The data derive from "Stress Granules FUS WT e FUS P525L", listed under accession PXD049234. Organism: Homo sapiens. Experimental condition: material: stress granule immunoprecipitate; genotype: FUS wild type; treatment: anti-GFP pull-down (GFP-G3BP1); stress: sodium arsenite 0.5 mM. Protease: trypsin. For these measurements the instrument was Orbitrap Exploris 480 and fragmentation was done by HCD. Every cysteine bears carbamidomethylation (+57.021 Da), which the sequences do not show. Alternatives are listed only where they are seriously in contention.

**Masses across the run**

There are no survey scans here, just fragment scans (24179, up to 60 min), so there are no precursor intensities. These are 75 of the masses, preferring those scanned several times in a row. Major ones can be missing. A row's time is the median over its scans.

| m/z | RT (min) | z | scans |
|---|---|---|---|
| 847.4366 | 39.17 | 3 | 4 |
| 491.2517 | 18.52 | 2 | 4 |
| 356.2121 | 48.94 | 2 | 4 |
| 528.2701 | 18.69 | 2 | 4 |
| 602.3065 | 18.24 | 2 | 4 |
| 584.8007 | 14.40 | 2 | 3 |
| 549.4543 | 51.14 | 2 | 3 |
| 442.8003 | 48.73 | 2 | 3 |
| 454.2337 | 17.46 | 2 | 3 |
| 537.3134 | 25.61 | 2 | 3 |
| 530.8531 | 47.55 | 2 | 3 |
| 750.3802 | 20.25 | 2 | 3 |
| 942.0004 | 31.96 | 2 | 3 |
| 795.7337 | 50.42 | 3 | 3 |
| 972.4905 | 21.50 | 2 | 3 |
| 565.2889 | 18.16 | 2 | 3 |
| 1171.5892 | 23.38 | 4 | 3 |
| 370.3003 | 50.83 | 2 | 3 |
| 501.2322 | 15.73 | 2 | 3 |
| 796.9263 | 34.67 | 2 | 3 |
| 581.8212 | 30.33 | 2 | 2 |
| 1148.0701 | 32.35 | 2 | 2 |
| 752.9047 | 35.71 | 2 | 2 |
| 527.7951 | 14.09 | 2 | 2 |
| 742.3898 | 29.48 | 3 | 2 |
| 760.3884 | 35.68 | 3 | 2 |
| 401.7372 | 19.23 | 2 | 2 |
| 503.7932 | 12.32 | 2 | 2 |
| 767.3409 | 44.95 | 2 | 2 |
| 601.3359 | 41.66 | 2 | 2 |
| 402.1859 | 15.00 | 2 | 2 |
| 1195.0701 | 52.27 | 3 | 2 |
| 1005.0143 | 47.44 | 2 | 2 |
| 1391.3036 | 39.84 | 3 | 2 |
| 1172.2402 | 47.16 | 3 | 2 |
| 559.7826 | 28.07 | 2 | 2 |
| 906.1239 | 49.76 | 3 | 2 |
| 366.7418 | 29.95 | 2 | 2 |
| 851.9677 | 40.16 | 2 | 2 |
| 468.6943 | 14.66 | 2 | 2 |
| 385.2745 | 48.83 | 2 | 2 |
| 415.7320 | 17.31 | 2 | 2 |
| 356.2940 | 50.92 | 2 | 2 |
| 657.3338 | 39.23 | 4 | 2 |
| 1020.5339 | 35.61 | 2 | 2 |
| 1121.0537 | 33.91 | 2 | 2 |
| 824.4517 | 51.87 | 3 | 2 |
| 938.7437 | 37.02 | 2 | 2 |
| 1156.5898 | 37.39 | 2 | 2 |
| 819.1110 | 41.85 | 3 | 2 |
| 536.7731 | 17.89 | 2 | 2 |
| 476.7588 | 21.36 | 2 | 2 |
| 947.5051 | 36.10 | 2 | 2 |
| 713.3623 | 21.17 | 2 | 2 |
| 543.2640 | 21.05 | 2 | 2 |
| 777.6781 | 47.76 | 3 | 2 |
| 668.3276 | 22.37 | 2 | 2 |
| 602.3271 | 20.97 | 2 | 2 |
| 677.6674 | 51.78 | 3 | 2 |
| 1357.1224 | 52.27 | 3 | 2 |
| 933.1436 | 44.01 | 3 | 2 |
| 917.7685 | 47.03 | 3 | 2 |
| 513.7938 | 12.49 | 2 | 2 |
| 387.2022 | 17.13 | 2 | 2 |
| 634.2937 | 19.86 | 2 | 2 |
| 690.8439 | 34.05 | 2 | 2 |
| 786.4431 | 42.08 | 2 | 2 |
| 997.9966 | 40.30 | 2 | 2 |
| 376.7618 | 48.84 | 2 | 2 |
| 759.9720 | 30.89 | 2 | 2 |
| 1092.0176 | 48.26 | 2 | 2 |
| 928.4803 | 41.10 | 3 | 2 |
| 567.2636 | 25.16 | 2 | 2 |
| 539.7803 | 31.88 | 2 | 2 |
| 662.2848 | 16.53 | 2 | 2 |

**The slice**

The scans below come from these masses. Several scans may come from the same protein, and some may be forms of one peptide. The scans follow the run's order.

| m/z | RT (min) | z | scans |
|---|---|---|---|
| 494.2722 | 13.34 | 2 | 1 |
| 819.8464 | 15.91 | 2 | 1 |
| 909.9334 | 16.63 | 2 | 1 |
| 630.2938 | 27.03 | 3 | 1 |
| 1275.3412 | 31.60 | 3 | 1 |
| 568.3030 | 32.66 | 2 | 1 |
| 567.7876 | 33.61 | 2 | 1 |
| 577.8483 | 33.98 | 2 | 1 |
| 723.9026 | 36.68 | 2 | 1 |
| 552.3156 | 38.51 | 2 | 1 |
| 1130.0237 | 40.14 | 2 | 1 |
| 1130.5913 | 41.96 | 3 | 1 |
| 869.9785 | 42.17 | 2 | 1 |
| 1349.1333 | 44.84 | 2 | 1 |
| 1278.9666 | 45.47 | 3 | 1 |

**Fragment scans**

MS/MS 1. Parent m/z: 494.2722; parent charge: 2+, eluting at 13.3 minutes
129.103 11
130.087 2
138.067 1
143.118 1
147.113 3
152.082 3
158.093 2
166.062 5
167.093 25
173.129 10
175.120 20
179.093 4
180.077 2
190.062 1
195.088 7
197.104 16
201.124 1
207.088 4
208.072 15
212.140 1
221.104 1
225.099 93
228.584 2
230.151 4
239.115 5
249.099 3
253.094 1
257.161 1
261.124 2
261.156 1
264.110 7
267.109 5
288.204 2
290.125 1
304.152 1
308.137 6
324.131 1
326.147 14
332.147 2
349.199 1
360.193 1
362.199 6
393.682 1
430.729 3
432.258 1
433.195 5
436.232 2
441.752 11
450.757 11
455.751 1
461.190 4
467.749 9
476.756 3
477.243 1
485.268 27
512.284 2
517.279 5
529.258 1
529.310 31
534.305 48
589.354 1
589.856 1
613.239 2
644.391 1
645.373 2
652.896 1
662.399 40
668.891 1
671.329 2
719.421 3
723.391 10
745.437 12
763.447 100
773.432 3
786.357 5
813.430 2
Ranking:
  SHTQIVFR (95%)
Ion assignments:
mz,ion
158.093,y1-NH3
175.120,y1
197.104,a2
207.088,b2-H2O
221.104,internal HT-H2O
225.099,b2
239.115,internal HT
308.137,b3-H2O
326.147,b3
441.752,y7-H2O++
450.757,y7++
485.268,p-H2O++
645.373,y5-NH3
662.399,y5
745.437,y6-H2O
763.447,y6
813.430,b7

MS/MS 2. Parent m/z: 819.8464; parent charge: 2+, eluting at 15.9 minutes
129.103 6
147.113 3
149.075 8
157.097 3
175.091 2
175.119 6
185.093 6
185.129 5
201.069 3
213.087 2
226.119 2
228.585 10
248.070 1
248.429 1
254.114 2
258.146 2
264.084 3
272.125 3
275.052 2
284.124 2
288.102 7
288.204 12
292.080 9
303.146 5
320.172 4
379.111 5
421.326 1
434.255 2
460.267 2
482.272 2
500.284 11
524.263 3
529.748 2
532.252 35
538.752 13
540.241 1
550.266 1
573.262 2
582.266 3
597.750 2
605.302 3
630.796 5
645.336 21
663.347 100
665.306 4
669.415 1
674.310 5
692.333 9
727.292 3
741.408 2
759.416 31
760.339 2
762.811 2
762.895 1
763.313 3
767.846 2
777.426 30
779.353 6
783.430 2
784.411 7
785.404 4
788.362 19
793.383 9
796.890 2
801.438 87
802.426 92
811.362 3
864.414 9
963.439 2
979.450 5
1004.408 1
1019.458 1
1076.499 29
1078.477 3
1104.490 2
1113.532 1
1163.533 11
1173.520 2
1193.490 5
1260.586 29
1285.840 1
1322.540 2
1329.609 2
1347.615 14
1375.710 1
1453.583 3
Ranking:
  MCSPSPDATSGTGSQR (99%)
Ion assignments:
mz,ion
175.119,y1
254.114,internal SPS-H2O
264.084,a2
272.125,internal SPS
284.124,internal PDA
292.080,b2
379.111,b3
529.748,y11-H2O++
538.752,y11++
573.262,y12-H2O++
582.266,y12++
605.302,y6
630.796,y13++
665.306,y14-H2O++
674.310,y14++
692.333,y7
793.383,y8
864.414,y9
979.450,y10
1076.499,y11
1163.533,y12
1260.586,y13
1329.609,y14-H2O
1347.615,y14

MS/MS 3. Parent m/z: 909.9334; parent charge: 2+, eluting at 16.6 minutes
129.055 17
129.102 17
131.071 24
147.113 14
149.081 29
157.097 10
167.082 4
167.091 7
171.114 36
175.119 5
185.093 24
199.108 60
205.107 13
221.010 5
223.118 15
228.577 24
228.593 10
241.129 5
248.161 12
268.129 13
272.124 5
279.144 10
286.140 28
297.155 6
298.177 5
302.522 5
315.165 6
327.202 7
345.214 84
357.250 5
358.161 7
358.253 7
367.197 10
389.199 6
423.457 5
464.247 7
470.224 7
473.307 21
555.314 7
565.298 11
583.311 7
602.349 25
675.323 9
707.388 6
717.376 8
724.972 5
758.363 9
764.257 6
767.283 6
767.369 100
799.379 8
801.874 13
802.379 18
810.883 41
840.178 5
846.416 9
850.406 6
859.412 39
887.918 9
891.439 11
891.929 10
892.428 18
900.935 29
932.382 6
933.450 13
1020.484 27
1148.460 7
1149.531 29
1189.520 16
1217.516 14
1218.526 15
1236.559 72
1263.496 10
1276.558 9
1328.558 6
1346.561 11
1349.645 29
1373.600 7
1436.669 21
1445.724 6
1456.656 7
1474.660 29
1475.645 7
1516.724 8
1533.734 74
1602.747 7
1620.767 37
Ranking:
  TPSPSLSESSEDEKPTK (99%)
Ion assignments:
mz,ion
129.102,y1-H2O
147.113,y1
157.097,internal PS-CO
167.082,internal PS-H2O
171.114,a2
185.093,internal PS
199.108,b2
248.161,y2
268.129,b3-H2O
272.124,internal SPS
286.140,b3
298.177,internal PSL
327.202,y3-H2O
345.214,y3
470.224,b5
473.307,y4
555.314,a6
565.298,b6-H2O
583.311,b6
602.349,y5
675.323,y12++
717.376,y6
758.363,y14-H2O++
767.369,y14++
799.379,b8
801.874,y15-H2O++
802.379,y15-NH3++
810.883,y15++
846.416,y7
850.406,y16-H2O++
859.412,y16++
900.935,p-H2O++
933.450,y8
1020.484,y9
1149.531,y10
1189.520,a12
1217.516,b12
1218.526,b12 iso1
1236.559,y11
1328.558,b13-H2O
1346.561,b13
1349.645,y12
1436.669,y13
1456.656,b14-H2O
1474.660,b14
1516.724,y14-NH3
1533.734,y14
1602.747,y15-H2O
1620.767,y15

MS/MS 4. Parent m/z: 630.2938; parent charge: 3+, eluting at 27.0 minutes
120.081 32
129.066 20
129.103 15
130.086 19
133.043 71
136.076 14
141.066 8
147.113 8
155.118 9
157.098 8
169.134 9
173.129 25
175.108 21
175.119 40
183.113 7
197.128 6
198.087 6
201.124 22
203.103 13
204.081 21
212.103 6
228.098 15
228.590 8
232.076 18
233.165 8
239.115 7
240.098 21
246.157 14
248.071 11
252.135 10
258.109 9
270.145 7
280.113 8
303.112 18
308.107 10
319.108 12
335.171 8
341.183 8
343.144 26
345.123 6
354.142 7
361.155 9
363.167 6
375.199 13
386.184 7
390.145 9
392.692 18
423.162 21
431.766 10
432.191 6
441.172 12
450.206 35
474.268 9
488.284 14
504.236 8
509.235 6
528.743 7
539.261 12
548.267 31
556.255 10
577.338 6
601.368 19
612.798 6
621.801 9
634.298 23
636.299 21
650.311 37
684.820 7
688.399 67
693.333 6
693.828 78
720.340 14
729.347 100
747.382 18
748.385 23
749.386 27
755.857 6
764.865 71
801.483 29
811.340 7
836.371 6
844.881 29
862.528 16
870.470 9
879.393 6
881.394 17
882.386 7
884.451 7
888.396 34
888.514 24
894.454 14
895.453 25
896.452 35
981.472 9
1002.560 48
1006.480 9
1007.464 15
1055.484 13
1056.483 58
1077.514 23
Ranking: not identified

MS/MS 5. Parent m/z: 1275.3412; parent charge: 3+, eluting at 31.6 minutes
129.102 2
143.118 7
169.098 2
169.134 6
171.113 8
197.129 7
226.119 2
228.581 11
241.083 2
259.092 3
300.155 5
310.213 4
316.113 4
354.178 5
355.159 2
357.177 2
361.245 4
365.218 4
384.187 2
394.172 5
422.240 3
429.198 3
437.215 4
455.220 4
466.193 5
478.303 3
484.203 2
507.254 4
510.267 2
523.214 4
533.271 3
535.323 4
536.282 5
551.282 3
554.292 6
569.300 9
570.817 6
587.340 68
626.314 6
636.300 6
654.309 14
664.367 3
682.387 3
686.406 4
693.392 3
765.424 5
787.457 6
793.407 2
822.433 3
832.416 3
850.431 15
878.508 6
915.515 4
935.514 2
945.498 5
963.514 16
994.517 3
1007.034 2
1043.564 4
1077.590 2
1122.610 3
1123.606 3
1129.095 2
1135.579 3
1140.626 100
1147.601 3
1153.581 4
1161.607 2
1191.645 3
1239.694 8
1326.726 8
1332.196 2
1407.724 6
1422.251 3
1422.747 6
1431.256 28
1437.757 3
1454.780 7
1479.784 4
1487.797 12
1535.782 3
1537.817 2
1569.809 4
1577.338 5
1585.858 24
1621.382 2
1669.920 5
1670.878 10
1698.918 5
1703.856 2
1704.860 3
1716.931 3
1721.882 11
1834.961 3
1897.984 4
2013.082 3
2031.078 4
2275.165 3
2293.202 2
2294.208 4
Ranking:
  GLEEGPAPVLPTGQGKPVAQGGLTDQSVPGAQTVPETLK (99%)
Ion assignments:
mz,ion
129.102,y1-H2O
143.118,a2
169.098,internal PA
169.134,internal PV-CO
171.113,b2
197.129,internal PV
226.119,internal GPA
241.083,internal EE-H2O
259.092,internal EE
300.155,b3
310.213,internal PVL
316.113,internal EEG
354.178,internal PGAQ
355.159,internal EGPA
361.245,y3
365.218,internal PAPV
384.187,internal PTGQ
429.198,b4
478.303,internal PAPVL
510.267,internal PVAQGG
554.292,internal PGAQTV
569.300,internal PTGQGK
570.817,y11++
587.340,y5
626.314,a7
636.300,b7-H2O
654.309,b7
686.406,y6
787.457,y7
822.433,a9
832.416,b9-H2O
850.431,b9
915.515,y8
935.514,a10
945.498,b10-H2O
963.514,b10
1043.564,y10
1077.590,b23++
1122.610,y11-H2O
1123.606,y11-NH3
1140.626,y11
1161.607,b12
1239.694,y12
1326.726,y13
1332.196,y27++
1422.251,y29-H2O++
1422.747,y29-NH3++
1431.256,y29++
1437.757,y14-NH3
1454.780,y14
1487.797,y30++
1569.809,y15
1577.338,y32-NH3++
1585.858,y32++
1621.382,y33++
1897.984,y19
2293.202,y23
2294.208,y23 iso1

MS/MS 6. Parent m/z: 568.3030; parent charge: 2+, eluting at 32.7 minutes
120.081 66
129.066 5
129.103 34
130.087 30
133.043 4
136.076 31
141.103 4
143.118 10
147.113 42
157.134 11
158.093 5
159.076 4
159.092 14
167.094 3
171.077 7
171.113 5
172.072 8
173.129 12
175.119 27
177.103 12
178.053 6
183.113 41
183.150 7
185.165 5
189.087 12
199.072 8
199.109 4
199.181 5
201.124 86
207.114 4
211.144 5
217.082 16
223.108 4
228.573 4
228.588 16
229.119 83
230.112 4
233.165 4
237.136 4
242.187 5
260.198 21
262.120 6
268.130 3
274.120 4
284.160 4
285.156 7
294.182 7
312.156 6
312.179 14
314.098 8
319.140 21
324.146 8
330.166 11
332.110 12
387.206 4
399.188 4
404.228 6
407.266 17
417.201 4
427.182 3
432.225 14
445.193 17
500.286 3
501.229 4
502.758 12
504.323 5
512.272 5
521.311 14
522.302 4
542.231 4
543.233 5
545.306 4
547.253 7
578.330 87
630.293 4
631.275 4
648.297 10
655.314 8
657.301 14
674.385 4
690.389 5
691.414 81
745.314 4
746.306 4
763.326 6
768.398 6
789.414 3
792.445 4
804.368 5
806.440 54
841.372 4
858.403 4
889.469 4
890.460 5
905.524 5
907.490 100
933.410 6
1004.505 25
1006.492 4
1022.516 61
Ranking:
  LDTDIGNFLK (99%)
Ion assignments:
mz,ion
120.081,immonium F
129.103,y1-H2O
130.087,y1-NH3
143.118,internal IG-CO
147.113,y1
171.113,internal IG
172.072,internal GN
189.087,internal DT-CO
199.072,internal DT-H2O
201.124,a2
217.082,internal DT
229.119,b2
242.187,y2-H2O
260.198,y2
262.120,internal NF
285.156,internal IGN
312.156,b3-H2O
314.098,internal DTD-H2O
319.140,internal GNF
330.166,b3
332.110,internal DTD
407.266,y3
417.201,a4
427.182,b4-H2O
432.225,internal IGNF
445.193,b4
502.758,y9-H2O++
521.311,y4
578.330,y5
674.385,y6-NH3
691.414,y6
789.414,y7-NH3
806.440,y7
858.403,b8-H2O
890.460,y8-NH3
907.490,y8
1004.505,y9-H2O
1022.516,y9

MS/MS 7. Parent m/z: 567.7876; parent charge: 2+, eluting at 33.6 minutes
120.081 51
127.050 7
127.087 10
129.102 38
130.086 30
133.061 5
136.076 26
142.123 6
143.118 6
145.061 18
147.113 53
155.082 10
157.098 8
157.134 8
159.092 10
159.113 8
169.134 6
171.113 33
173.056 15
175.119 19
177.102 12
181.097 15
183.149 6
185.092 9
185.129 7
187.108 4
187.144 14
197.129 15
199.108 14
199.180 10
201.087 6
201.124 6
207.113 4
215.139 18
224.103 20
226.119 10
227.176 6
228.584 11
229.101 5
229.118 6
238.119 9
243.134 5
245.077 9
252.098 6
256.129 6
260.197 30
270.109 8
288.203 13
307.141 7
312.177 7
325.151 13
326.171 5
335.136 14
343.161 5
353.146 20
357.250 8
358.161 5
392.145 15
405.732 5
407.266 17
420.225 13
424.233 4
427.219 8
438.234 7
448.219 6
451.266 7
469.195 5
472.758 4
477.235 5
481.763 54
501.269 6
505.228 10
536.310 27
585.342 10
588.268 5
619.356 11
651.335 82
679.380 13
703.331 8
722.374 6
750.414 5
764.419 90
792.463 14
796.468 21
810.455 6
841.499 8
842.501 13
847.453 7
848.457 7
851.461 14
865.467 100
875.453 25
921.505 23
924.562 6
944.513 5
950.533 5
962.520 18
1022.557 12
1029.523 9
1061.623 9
Ranking:
  DGPTLDEFLK (99%)
Ion assignments:
mz,ion
120.081,immonium F
127.087,internal GP-CO
129.102,y1-H2O
130.086,y1-NH3
145.061,a2
147.113,y1
155.082,internal GP
171.113,internal PT-CO
173.056,b2
181.097,internal PT-H2O
187.144,internal TL-CO
197.129,internal TL-H2O
199.108,internal PT
201.124,internal LD-CO
215.139,internal TL
229.118,internal LD
238.119,internal GPT-H2O
245.077,internal DE
252.098,b3-H2O
256.129,internal GPT
260.197,y2
270.109,b3
326.171,y5++
353.146,b4-H2O
358.161,internal LDE
392.145,internal DEF
407.266,y3
424.233,y7-H2O++
427.219,internal PTLD
472.758,y8-H2O++
481.763,y8++
501.269,y9-H2O++
505.228,internal LDEF
536.310,y4
651.335,y5
703.331,internal PTLDEF
764.419,y6
847.453,y7-H2O
848.457,y7-H2O iso1
865.467,y7
944.513,y8-H2O
962.520,y8

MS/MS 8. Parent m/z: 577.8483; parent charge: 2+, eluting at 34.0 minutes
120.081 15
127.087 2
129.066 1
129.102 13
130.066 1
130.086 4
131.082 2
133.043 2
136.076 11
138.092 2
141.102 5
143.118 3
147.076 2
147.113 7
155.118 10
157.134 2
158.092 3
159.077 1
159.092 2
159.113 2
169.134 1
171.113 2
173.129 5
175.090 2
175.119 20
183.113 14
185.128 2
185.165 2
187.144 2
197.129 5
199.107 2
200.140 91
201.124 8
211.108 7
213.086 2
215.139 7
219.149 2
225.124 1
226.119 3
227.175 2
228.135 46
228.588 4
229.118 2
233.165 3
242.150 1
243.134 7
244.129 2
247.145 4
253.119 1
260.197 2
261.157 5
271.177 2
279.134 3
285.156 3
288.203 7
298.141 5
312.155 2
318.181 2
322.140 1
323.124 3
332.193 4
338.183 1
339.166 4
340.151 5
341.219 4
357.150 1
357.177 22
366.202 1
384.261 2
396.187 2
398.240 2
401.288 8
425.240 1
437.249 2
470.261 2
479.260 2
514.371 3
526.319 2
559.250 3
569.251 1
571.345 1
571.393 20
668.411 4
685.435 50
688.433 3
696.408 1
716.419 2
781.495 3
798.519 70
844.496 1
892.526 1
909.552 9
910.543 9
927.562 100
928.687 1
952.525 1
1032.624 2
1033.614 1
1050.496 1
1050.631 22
Ranking:
  NLELNGLILR (99%)
Ion assignments:
mz,ion
143.118,internal GL-CO
158.092,y1-NH3
171.113,internal GL
175.119,y1
200.140,a2
211.108,b2-NH3
215.139,internal LE-CO
225.124,internal LE-H2O
227.175,internal LI
228.135,b2
243.134,internal LE
271.177,y2-NH3
285.156,internal LNG
288.203,y2
339.166,b3-H2O
340.151,b3-NH3
357.177,b3
384.261,y3-NH3
398.240,internal LNGL
401.288,y3
470.261,b4
514.371,y4
571.393,y5
668.411,y6-NH3
685.435,y6
781.495,y7-NH3
798.519,y7
909.552,y8-H2O
910.543,y8-NH3
927.562,y8

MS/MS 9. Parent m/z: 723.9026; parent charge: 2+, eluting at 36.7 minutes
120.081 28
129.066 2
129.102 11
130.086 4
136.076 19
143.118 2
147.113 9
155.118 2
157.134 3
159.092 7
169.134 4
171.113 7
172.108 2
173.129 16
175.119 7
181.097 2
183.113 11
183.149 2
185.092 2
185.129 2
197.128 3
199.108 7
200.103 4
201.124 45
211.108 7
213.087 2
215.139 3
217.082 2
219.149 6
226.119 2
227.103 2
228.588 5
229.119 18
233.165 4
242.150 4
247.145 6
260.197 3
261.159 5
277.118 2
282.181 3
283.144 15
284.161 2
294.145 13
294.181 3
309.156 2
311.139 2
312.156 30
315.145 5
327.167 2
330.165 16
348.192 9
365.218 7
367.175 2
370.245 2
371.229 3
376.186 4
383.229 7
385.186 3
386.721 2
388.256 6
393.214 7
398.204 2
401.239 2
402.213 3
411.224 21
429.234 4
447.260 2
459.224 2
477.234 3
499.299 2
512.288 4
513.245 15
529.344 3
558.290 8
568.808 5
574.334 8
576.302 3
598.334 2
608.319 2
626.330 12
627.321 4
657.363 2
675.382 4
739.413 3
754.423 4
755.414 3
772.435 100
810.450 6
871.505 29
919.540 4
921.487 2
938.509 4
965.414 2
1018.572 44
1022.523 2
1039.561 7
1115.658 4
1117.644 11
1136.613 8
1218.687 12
Ranking:
  EVTVFVPTWQLK (99%)
Ion assignments:
mz,ion
120.081,immonium F
129.102,y1-H2O
130.086,y1-NH3
147.113,y1
159.092,immonium W
169.134,internal VP-CO
171.113,internal PT-CO
181.097,internal PT-H2O
197.128,internal VP
199.108,internal PT
201.124,a2
211.108,b2-H2O
219.149,internal VF-CO
229.119,b2
242.150,internal QL
247.145,internal VF
260.197,y2
312.156,b3-H2O
315.145,internal WQ
330.165,b3
348.192,internal TVF
367.175,internal PTW-H2O
370.245,y3-H2O
371.229,y3-NH3
385.186,internal PTW
386.721,y6++
388.256,y3
401.239,a4
411.224,b4-H2O
429.234,b4
447.260,internal VTVF
513.245,internal PTWQ
558.290,b5-H2O
574.334,y4
576.302,b5
626.330,internal PTWQL
657.363,b6-H2O
755.414,y6-NH3
871.505,y7
1018.572,y8
1117.644,y9
1218.687,y10

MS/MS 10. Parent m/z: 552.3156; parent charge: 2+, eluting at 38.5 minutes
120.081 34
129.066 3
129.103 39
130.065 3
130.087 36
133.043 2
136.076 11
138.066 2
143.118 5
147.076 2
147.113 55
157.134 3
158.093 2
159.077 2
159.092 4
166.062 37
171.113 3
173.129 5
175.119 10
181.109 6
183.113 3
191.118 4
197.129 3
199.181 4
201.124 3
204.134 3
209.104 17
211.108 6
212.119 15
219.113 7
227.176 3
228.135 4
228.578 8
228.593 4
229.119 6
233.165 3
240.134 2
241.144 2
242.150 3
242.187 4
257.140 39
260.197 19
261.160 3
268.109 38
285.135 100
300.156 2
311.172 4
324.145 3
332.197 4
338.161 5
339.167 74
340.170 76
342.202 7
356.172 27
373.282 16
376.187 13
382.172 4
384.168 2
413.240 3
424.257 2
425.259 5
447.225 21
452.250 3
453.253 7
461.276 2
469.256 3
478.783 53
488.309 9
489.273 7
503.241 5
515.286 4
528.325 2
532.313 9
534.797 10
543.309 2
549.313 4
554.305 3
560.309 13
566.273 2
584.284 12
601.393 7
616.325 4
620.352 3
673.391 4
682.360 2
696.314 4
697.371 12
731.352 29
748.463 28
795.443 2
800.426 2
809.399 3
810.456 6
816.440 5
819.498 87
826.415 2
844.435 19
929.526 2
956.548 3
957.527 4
Ranking:
  FHAFLDLLK (99%)
Ion assignments:
mz,ion
120.081,immonium F
129.103,y1-H2O
130.087,y1-NH3
147.113,y1
181.109,internal HA-CO
191.118,internal AF-CO
199.181,internal LL-CO
201.124,internal LD-CO
209.104,internal HA
219.113,internal AF
227.176,internal LL
229.119,internal LD
233.165,internal FL-CO
242.187,y2-H2O
257.140,a2
260.197,y2
261.160,internal FL
285.135,b2
332.197,internal AFL
338.161,b3-H2O
342.202,internal LDL
356.172,b3
373.282,y3
376.187,internal FLD
447.225,internal AFLD
469.256,internal HAFL
478.783,y8++
488.309,y4
489.273,internal FLDL
503.241,b4
543.309,p-H2O++
601.393,y5
616.325,b5
731.352,b6
748.463,y6
816.440,a7
819.498,y7
844.435,b7
929.526,a8
957.527,b8

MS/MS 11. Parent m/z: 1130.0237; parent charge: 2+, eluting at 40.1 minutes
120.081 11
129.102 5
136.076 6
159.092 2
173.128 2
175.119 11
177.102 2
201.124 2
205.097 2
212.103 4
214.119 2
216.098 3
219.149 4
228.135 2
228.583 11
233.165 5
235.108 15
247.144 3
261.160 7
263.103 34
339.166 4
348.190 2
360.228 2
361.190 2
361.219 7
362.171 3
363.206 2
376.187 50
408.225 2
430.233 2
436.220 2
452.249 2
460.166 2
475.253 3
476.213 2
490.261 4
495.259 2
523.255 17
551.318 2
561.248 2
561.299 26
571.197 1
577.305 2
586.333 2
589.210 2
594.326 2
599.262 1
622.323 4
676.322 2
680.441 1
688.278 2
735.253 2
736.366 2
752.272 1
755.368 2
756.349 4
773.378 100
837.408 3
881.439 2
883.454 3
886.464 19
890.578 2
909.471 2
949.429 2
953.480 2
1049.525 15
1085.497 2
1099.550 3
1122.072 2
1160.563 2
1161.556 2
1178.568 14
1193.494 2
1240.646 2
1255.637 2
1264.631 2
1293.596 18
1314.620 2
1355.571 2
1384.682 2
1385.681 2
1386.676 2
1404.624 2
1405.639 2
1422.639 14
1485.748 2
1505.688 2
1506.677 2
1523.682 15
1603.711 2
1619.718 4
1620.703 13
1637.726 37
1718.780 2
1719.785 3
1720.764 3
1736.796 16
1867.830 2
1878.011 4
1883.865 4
Ranking:
  DFLFVNTEDEYIPDAESVR (99%)
Ion assignments:
mz,ion
120.081,immonium F
136.076,immonium Y
175.119,y1
214.119,internal VN
216.098,internal NT
219.149,internal FV-CO
233.165,internal FL-CO
235.108,a2
247.144,internal FV
261.160,internal FL
263.103,b2
348.190,a3
360.228,internal LFV
361.190,internal FVN
361.219,y3
376.187,b3
408.225,internal FLF
460.166,internal NTED
490.261,y4
495.259,a4
523.255,b4
561.299,y5
594.326,a5
622.323,b5
676.322,y6
736.366,b6
755.368,y7-H2O
756.349,y7-NH3
773.378,y7
837.408,b7
886.464,y8
949.429,b8-NH3
1049.525,y9
1160.563,y10-H2O
1178.568,y10
1193.494,b10-NH3
1293.596,y11
1355.571,b11-H2O
1404.624,y12-H2O
1422.639,y12
1505.688,y13-H2O
1523.682,y13
1619.718,y14-H2O
1620.703,y14-NH3
1637.726,y14
1718.780,y15-H2O
1719.785,y15-NH3
1736.796,y15
1883.865,y16

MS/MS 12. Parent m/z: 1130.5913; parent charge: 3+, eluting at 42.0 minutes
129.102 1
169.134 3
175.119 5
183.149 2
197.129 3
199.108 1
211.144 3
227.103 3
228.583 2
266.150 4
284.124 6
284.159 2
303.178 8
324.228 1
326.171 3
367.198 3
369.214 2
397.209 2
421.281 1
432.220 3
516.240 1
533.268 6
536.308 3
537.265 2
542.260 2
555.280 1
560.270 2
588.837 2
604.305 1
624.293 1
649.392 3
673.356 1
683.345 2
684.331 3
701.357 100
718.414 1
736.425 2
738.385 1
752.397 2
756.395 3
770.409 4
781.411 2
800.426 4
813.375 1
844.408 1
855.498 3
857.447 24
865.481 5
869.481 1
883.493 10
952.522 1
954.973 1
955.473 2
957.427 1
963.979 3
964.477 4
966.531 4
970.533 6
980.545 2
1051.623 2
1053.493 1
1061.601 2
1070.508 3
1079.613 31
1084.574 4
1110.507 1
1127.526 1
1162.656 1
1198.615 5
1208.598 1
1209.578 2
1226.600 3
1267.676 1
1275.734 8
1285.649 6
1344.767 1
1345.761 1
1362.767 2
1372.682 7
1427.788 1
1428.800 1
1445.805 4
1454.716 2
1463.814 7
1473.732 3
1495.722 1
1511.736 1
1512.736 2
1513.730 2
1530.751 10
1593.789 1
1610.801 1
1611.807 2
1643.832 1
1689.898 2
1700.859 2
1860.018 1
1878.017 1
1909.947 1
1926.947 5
Ranking:
  IPLPLDSFPVPVSTPEGLGTSSNNLGVPATEQR (99%)
Ion assignments:
mz,ion
169.134,internal PV-CO
175.119,y1
183.149,a2
197.129,internal PV
199.108,internal TP
211.144,b2
227.103,internal PE
266.150,internal PVS-H2O
284.124,internal PEG
284.159,internal PVS
303.178,y2
324.228,b3
326.171,internal PLD
369.214,internal VPAT
397.209,internal PEGL
421.281,b4
432.220,y3
516.240,y4-NH3
533.268,y4
536.308,internal PLPLD
555.280,internal PEGLGT
560.270,internal PLDSF
604.305,y5
649.392,b6
683.345,y6-H2O
684.331,y6-NH3
701.357,y6
718.414,b7-H2O
736.425,b7
800.426,y7
855.498,a8
857.447,y8
865.481,b8-H2O
883.493,b8
952.522,y9-H2O
954.973,y19-H2O++
955.473,y19-NH3++
963.979,y19++
964.477,y19++ iso1
970.533,y9
980.545,b9
1051.623,a10
1061.601,b10-H2O
1079.613,b10
1084.574,y10
1198.615,y11
1275.734,b12
1285.649,y12
1344.767,b13-H2O
1345.761,b13-H2O iso1
1362.767,b13
1372.682,y13
1445.805,b14-H2O
1463.814,b14
1473.732,y14
1512.736,y15-H2O
1513.730,y15-NH3
1530.751,y15
1643.832,y16
1689.898,b16
1700.859,y17
1860.018,b18
1926.947,y19

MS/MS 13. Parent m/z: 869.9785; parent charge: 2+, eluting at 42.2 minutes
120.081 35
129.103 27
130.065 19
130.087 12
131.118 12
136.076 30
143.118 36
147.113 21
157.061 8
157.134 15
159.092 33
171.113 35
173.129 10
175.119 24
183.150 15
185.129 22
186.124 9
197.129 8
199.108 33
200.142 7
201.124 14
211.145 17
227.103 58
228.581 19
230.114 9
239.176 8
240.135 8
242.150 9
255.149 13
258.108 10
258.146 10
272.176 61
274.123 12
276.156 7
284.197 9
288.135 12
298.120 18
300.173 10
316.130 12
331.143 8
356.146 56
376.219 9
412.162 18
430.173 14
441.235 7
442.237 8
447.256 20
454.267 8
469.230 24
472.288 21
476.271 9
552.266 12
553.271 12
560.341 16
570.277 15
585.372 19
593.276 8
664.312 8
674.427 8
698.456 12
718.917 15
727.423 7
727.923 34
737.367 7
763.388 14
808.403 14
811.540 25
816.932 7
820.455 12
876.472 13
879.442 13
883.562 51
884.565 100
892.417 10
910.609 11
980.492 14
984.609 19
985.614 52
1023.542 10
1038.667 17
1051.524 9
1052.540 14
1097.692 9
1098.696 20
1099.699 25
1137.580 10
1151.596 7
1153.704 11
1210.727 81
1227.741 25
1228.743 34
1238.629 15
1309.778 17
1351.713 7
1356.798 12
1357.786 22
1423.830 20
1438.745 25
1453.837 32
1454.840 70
Ranking:
  EWNVGDQVLLLSLPR (99%)
Ion assignments:
mz,ion
159.092,immonium W
175.119,y1
272.176,y2
288.135,a2
298.120,b2-H2O
316.130,b2
412.162,b3-H2O
430.173,b3
472.288,y4
585.372,y5
698.456,y6
811.540,y7
910.609,y8
1038.667,y9
1153.704,y10
1210.727,y11
1309.778,y12
1423.830,y13
Probably mixed in: GLLPEELTPLILATQK [z=2] - y1 147.113, b2 171.113, b3 284.197, y3 376.219, y4 447.256, y5 560.341, y8 883.562, y9 984.609, y10 1097.692

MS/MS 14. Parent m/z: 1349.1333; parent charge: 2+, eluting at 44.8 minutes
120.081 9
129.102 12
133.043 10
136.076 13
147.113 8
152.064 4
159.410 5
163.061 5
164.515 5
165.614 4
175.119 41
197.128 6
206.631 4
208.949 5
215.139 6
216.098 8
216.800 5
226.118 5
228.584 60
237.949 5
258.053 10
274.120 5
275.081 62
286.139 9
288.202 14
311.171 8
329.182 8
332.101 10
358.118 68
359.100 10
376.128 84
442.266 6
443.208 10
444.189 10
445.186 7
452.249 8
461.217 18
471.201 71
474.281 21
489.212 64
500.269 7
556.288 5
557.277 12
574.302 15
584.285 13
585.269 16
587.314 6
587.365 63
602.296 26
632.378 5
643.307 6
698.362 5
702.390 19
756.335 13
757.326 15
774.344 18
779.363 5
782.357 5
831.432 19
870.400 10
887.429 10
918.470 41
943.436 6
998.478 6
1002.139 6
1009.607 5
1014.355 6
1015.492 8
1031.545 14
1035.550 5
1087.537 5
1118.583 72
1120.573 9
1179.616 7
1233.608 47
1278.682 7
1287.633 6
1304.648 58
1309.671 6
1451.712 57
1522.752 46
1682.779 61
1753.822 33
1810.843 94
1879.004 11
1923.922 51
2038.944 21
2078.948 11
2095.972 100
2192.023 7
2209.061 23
Ranking:
  CNTLIGDLGACAFADSLSEDLWLR (99%)
Ion assignments:
mz,ion
120.081,immonium F
133.043,a1
175.119,y1
197.128,internal TL-H2O
215.139,internal TL
216.098,internal NT
258.053,b2-NH3
275.081,b2
286.139,internal IGD
288.202,y2
311.171,internal NTL-H2O
329.182,internal NTL
358.118,b3-H2O
359.100,b3-NH3
376.128,b3
442.266,internal NTLI
461.217,a4
471.201,b4-H2O
474.281,y3
489.212,b4
574.302,a5
584.285,b5-H2O
585.269,b5-NH3
587.365,y4
602.296,b5
702.390,y5
756.335,b7-H2O
774.344,b7
831.432,y6
870.400,b8-NH3
887.429,b8
918.470,y7
1015.492,b10
1031.545,y8
1118.583,y9
1233.608,y10
1304.648,y11
1451.712,y12
1522.752,y13
1682.779,y14
1753.822,y15
1810.843,y16
1923.922,y17
2038.944,y18
2078.948,y19-NH3
2095.972,y19
2192.023,y20-NH3
2209.061,y20

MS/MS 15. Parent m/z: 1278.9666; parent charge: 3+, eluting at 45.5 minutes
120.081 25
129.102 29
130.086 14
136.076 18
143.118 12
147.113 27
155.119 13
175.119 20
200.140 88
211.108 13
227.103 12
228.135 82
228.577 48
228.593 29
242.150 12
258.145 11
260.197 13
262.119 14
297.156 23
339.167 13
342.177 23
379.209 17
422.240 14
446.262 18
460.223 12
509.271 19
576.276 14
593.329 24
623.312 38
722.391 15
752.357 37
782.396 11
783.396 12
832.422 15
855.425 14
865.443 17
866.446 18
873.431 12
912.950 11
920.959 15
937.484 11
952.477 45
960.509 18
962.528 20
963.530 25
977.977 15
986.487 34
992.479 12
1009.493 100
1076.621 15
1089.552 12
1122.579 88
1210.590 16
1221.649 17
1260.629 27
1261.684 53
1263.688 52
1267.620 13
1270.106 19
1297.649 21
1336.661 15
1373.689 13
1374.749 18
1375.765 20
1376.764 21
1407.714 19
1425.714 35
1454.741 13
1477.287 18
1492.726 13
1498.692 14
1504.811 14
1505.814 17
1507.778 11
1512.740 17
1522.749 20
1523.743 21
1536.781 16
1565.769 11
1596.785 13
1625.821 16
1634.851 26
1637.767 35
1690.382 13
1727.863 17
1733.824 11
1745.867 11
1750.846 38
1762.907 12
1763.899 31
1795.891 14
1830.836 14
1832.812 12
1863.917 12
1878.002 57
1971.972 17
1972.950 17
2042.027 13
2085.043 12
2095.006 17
Ranking:
  NINFSLSEALHAQSLTNMILDDEGVLGSIENSFQK (99%)
Ion assignments:
mz,ion
120.081,immonium F
129.102,y1-H2O
130.086,y1-NH3
147.113,y1
200.140,a2
211.108,b2-NH3
228.135,b2
258.145,y2-NH3
262.119,internal NF
342.177,b3
422.240,y3
460.223,internal LTNM
509.271,y4
576.276,b5
623.312,y5
752.357,y6
855.425,b16-NH3++
865.443,y7
866.446,y7 iso1
920.959,b17++
952.477,y8
977.977,b18-NH3++
986.487,b18++
992.479,y9-NH3
1009.493,y9
1089.552,b10
1122.579,y10
1221.649,y11
1260.629,y23-H2O++
1270.106,b23-H2O++
1297.649,b12
1373.689,y25++
1407.714,y13
1425.714,b13
1512.740,b14
1522.749,y14
1523.743,y14 iso1
1625.821,b15
1637.767,y15
1733.824,y16-NH3
1750.846,y16
1795.891,y33-NH3++
1863.917,y17
1971.972,b18
2085.043,b19

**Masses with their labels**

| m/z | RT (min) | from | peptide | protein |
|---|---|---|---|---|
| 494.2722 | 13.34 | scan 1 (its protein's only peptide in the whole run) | SHTQIVFR | MALRD1 (rests on one peptide) |
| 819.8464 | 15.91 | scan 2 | MCSPSPDATSGTGSQR | CEP78 |
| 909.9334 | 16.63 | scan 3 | TPSPSLSESSEDEKPTK | RBMX2 |
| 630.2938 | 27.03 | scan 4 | unlabelled | - |
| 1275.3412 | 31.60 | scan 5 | GLEEGPAPVLPTGQGKPVAQGGLTDQSVPGAQTVPETLK | NYNRIN |
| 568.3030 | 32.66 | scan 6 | LDTDIGNFLK | NYNRIN |
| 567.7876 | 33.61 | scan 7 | DGPTLDEFLK | NYNRIN |
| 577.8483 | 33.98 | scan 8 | NLELNGLILR | CEP78 |
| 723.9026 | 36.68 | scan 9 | EVTVFVPTWQLK | NYNRIN |
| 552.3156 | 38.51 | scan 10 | FHAFLDLLK | CEP78 |
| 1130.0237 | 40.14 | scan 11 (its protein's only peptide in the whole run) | DFLFVNTEDEYIPDAESVR | USP31 (rests on one peptide) |
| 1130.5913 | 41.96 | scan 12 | IPLPLDSFPVPVSTPEGLGTSSNNLGVPATEQR | CEP78 |
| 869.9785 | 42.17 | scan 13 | EWNVGDQVLLLSLPR | NYNRIN |
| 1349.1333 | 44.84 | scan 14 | CNTLIGDLGACAFADSLSEDLWLR | CEP78 |
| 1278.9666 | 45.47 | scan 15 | NINFSLSEALHAQSLTNMILDDEGVLGSIENSFQK | CEP78 |

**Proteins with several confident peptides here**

- Scans 2, 8, 10, 12, 14 and 15: 6 peptides of Centrosomal protein of 78 kDa (CEP78, Q5JTW2). These scans cover residues 124-133, 236-259, 496-539, 609-641 and 652-667 of its 689 residues.
- Scans 5, 6, 7, 9 and 13: 5 peptides of Protein NYNRIN (NYNRIN, Q9P2P1). These scans cover residues 507-545, 831-842, 936-945, 950-959 and 1825-1839 of its 1898 residues.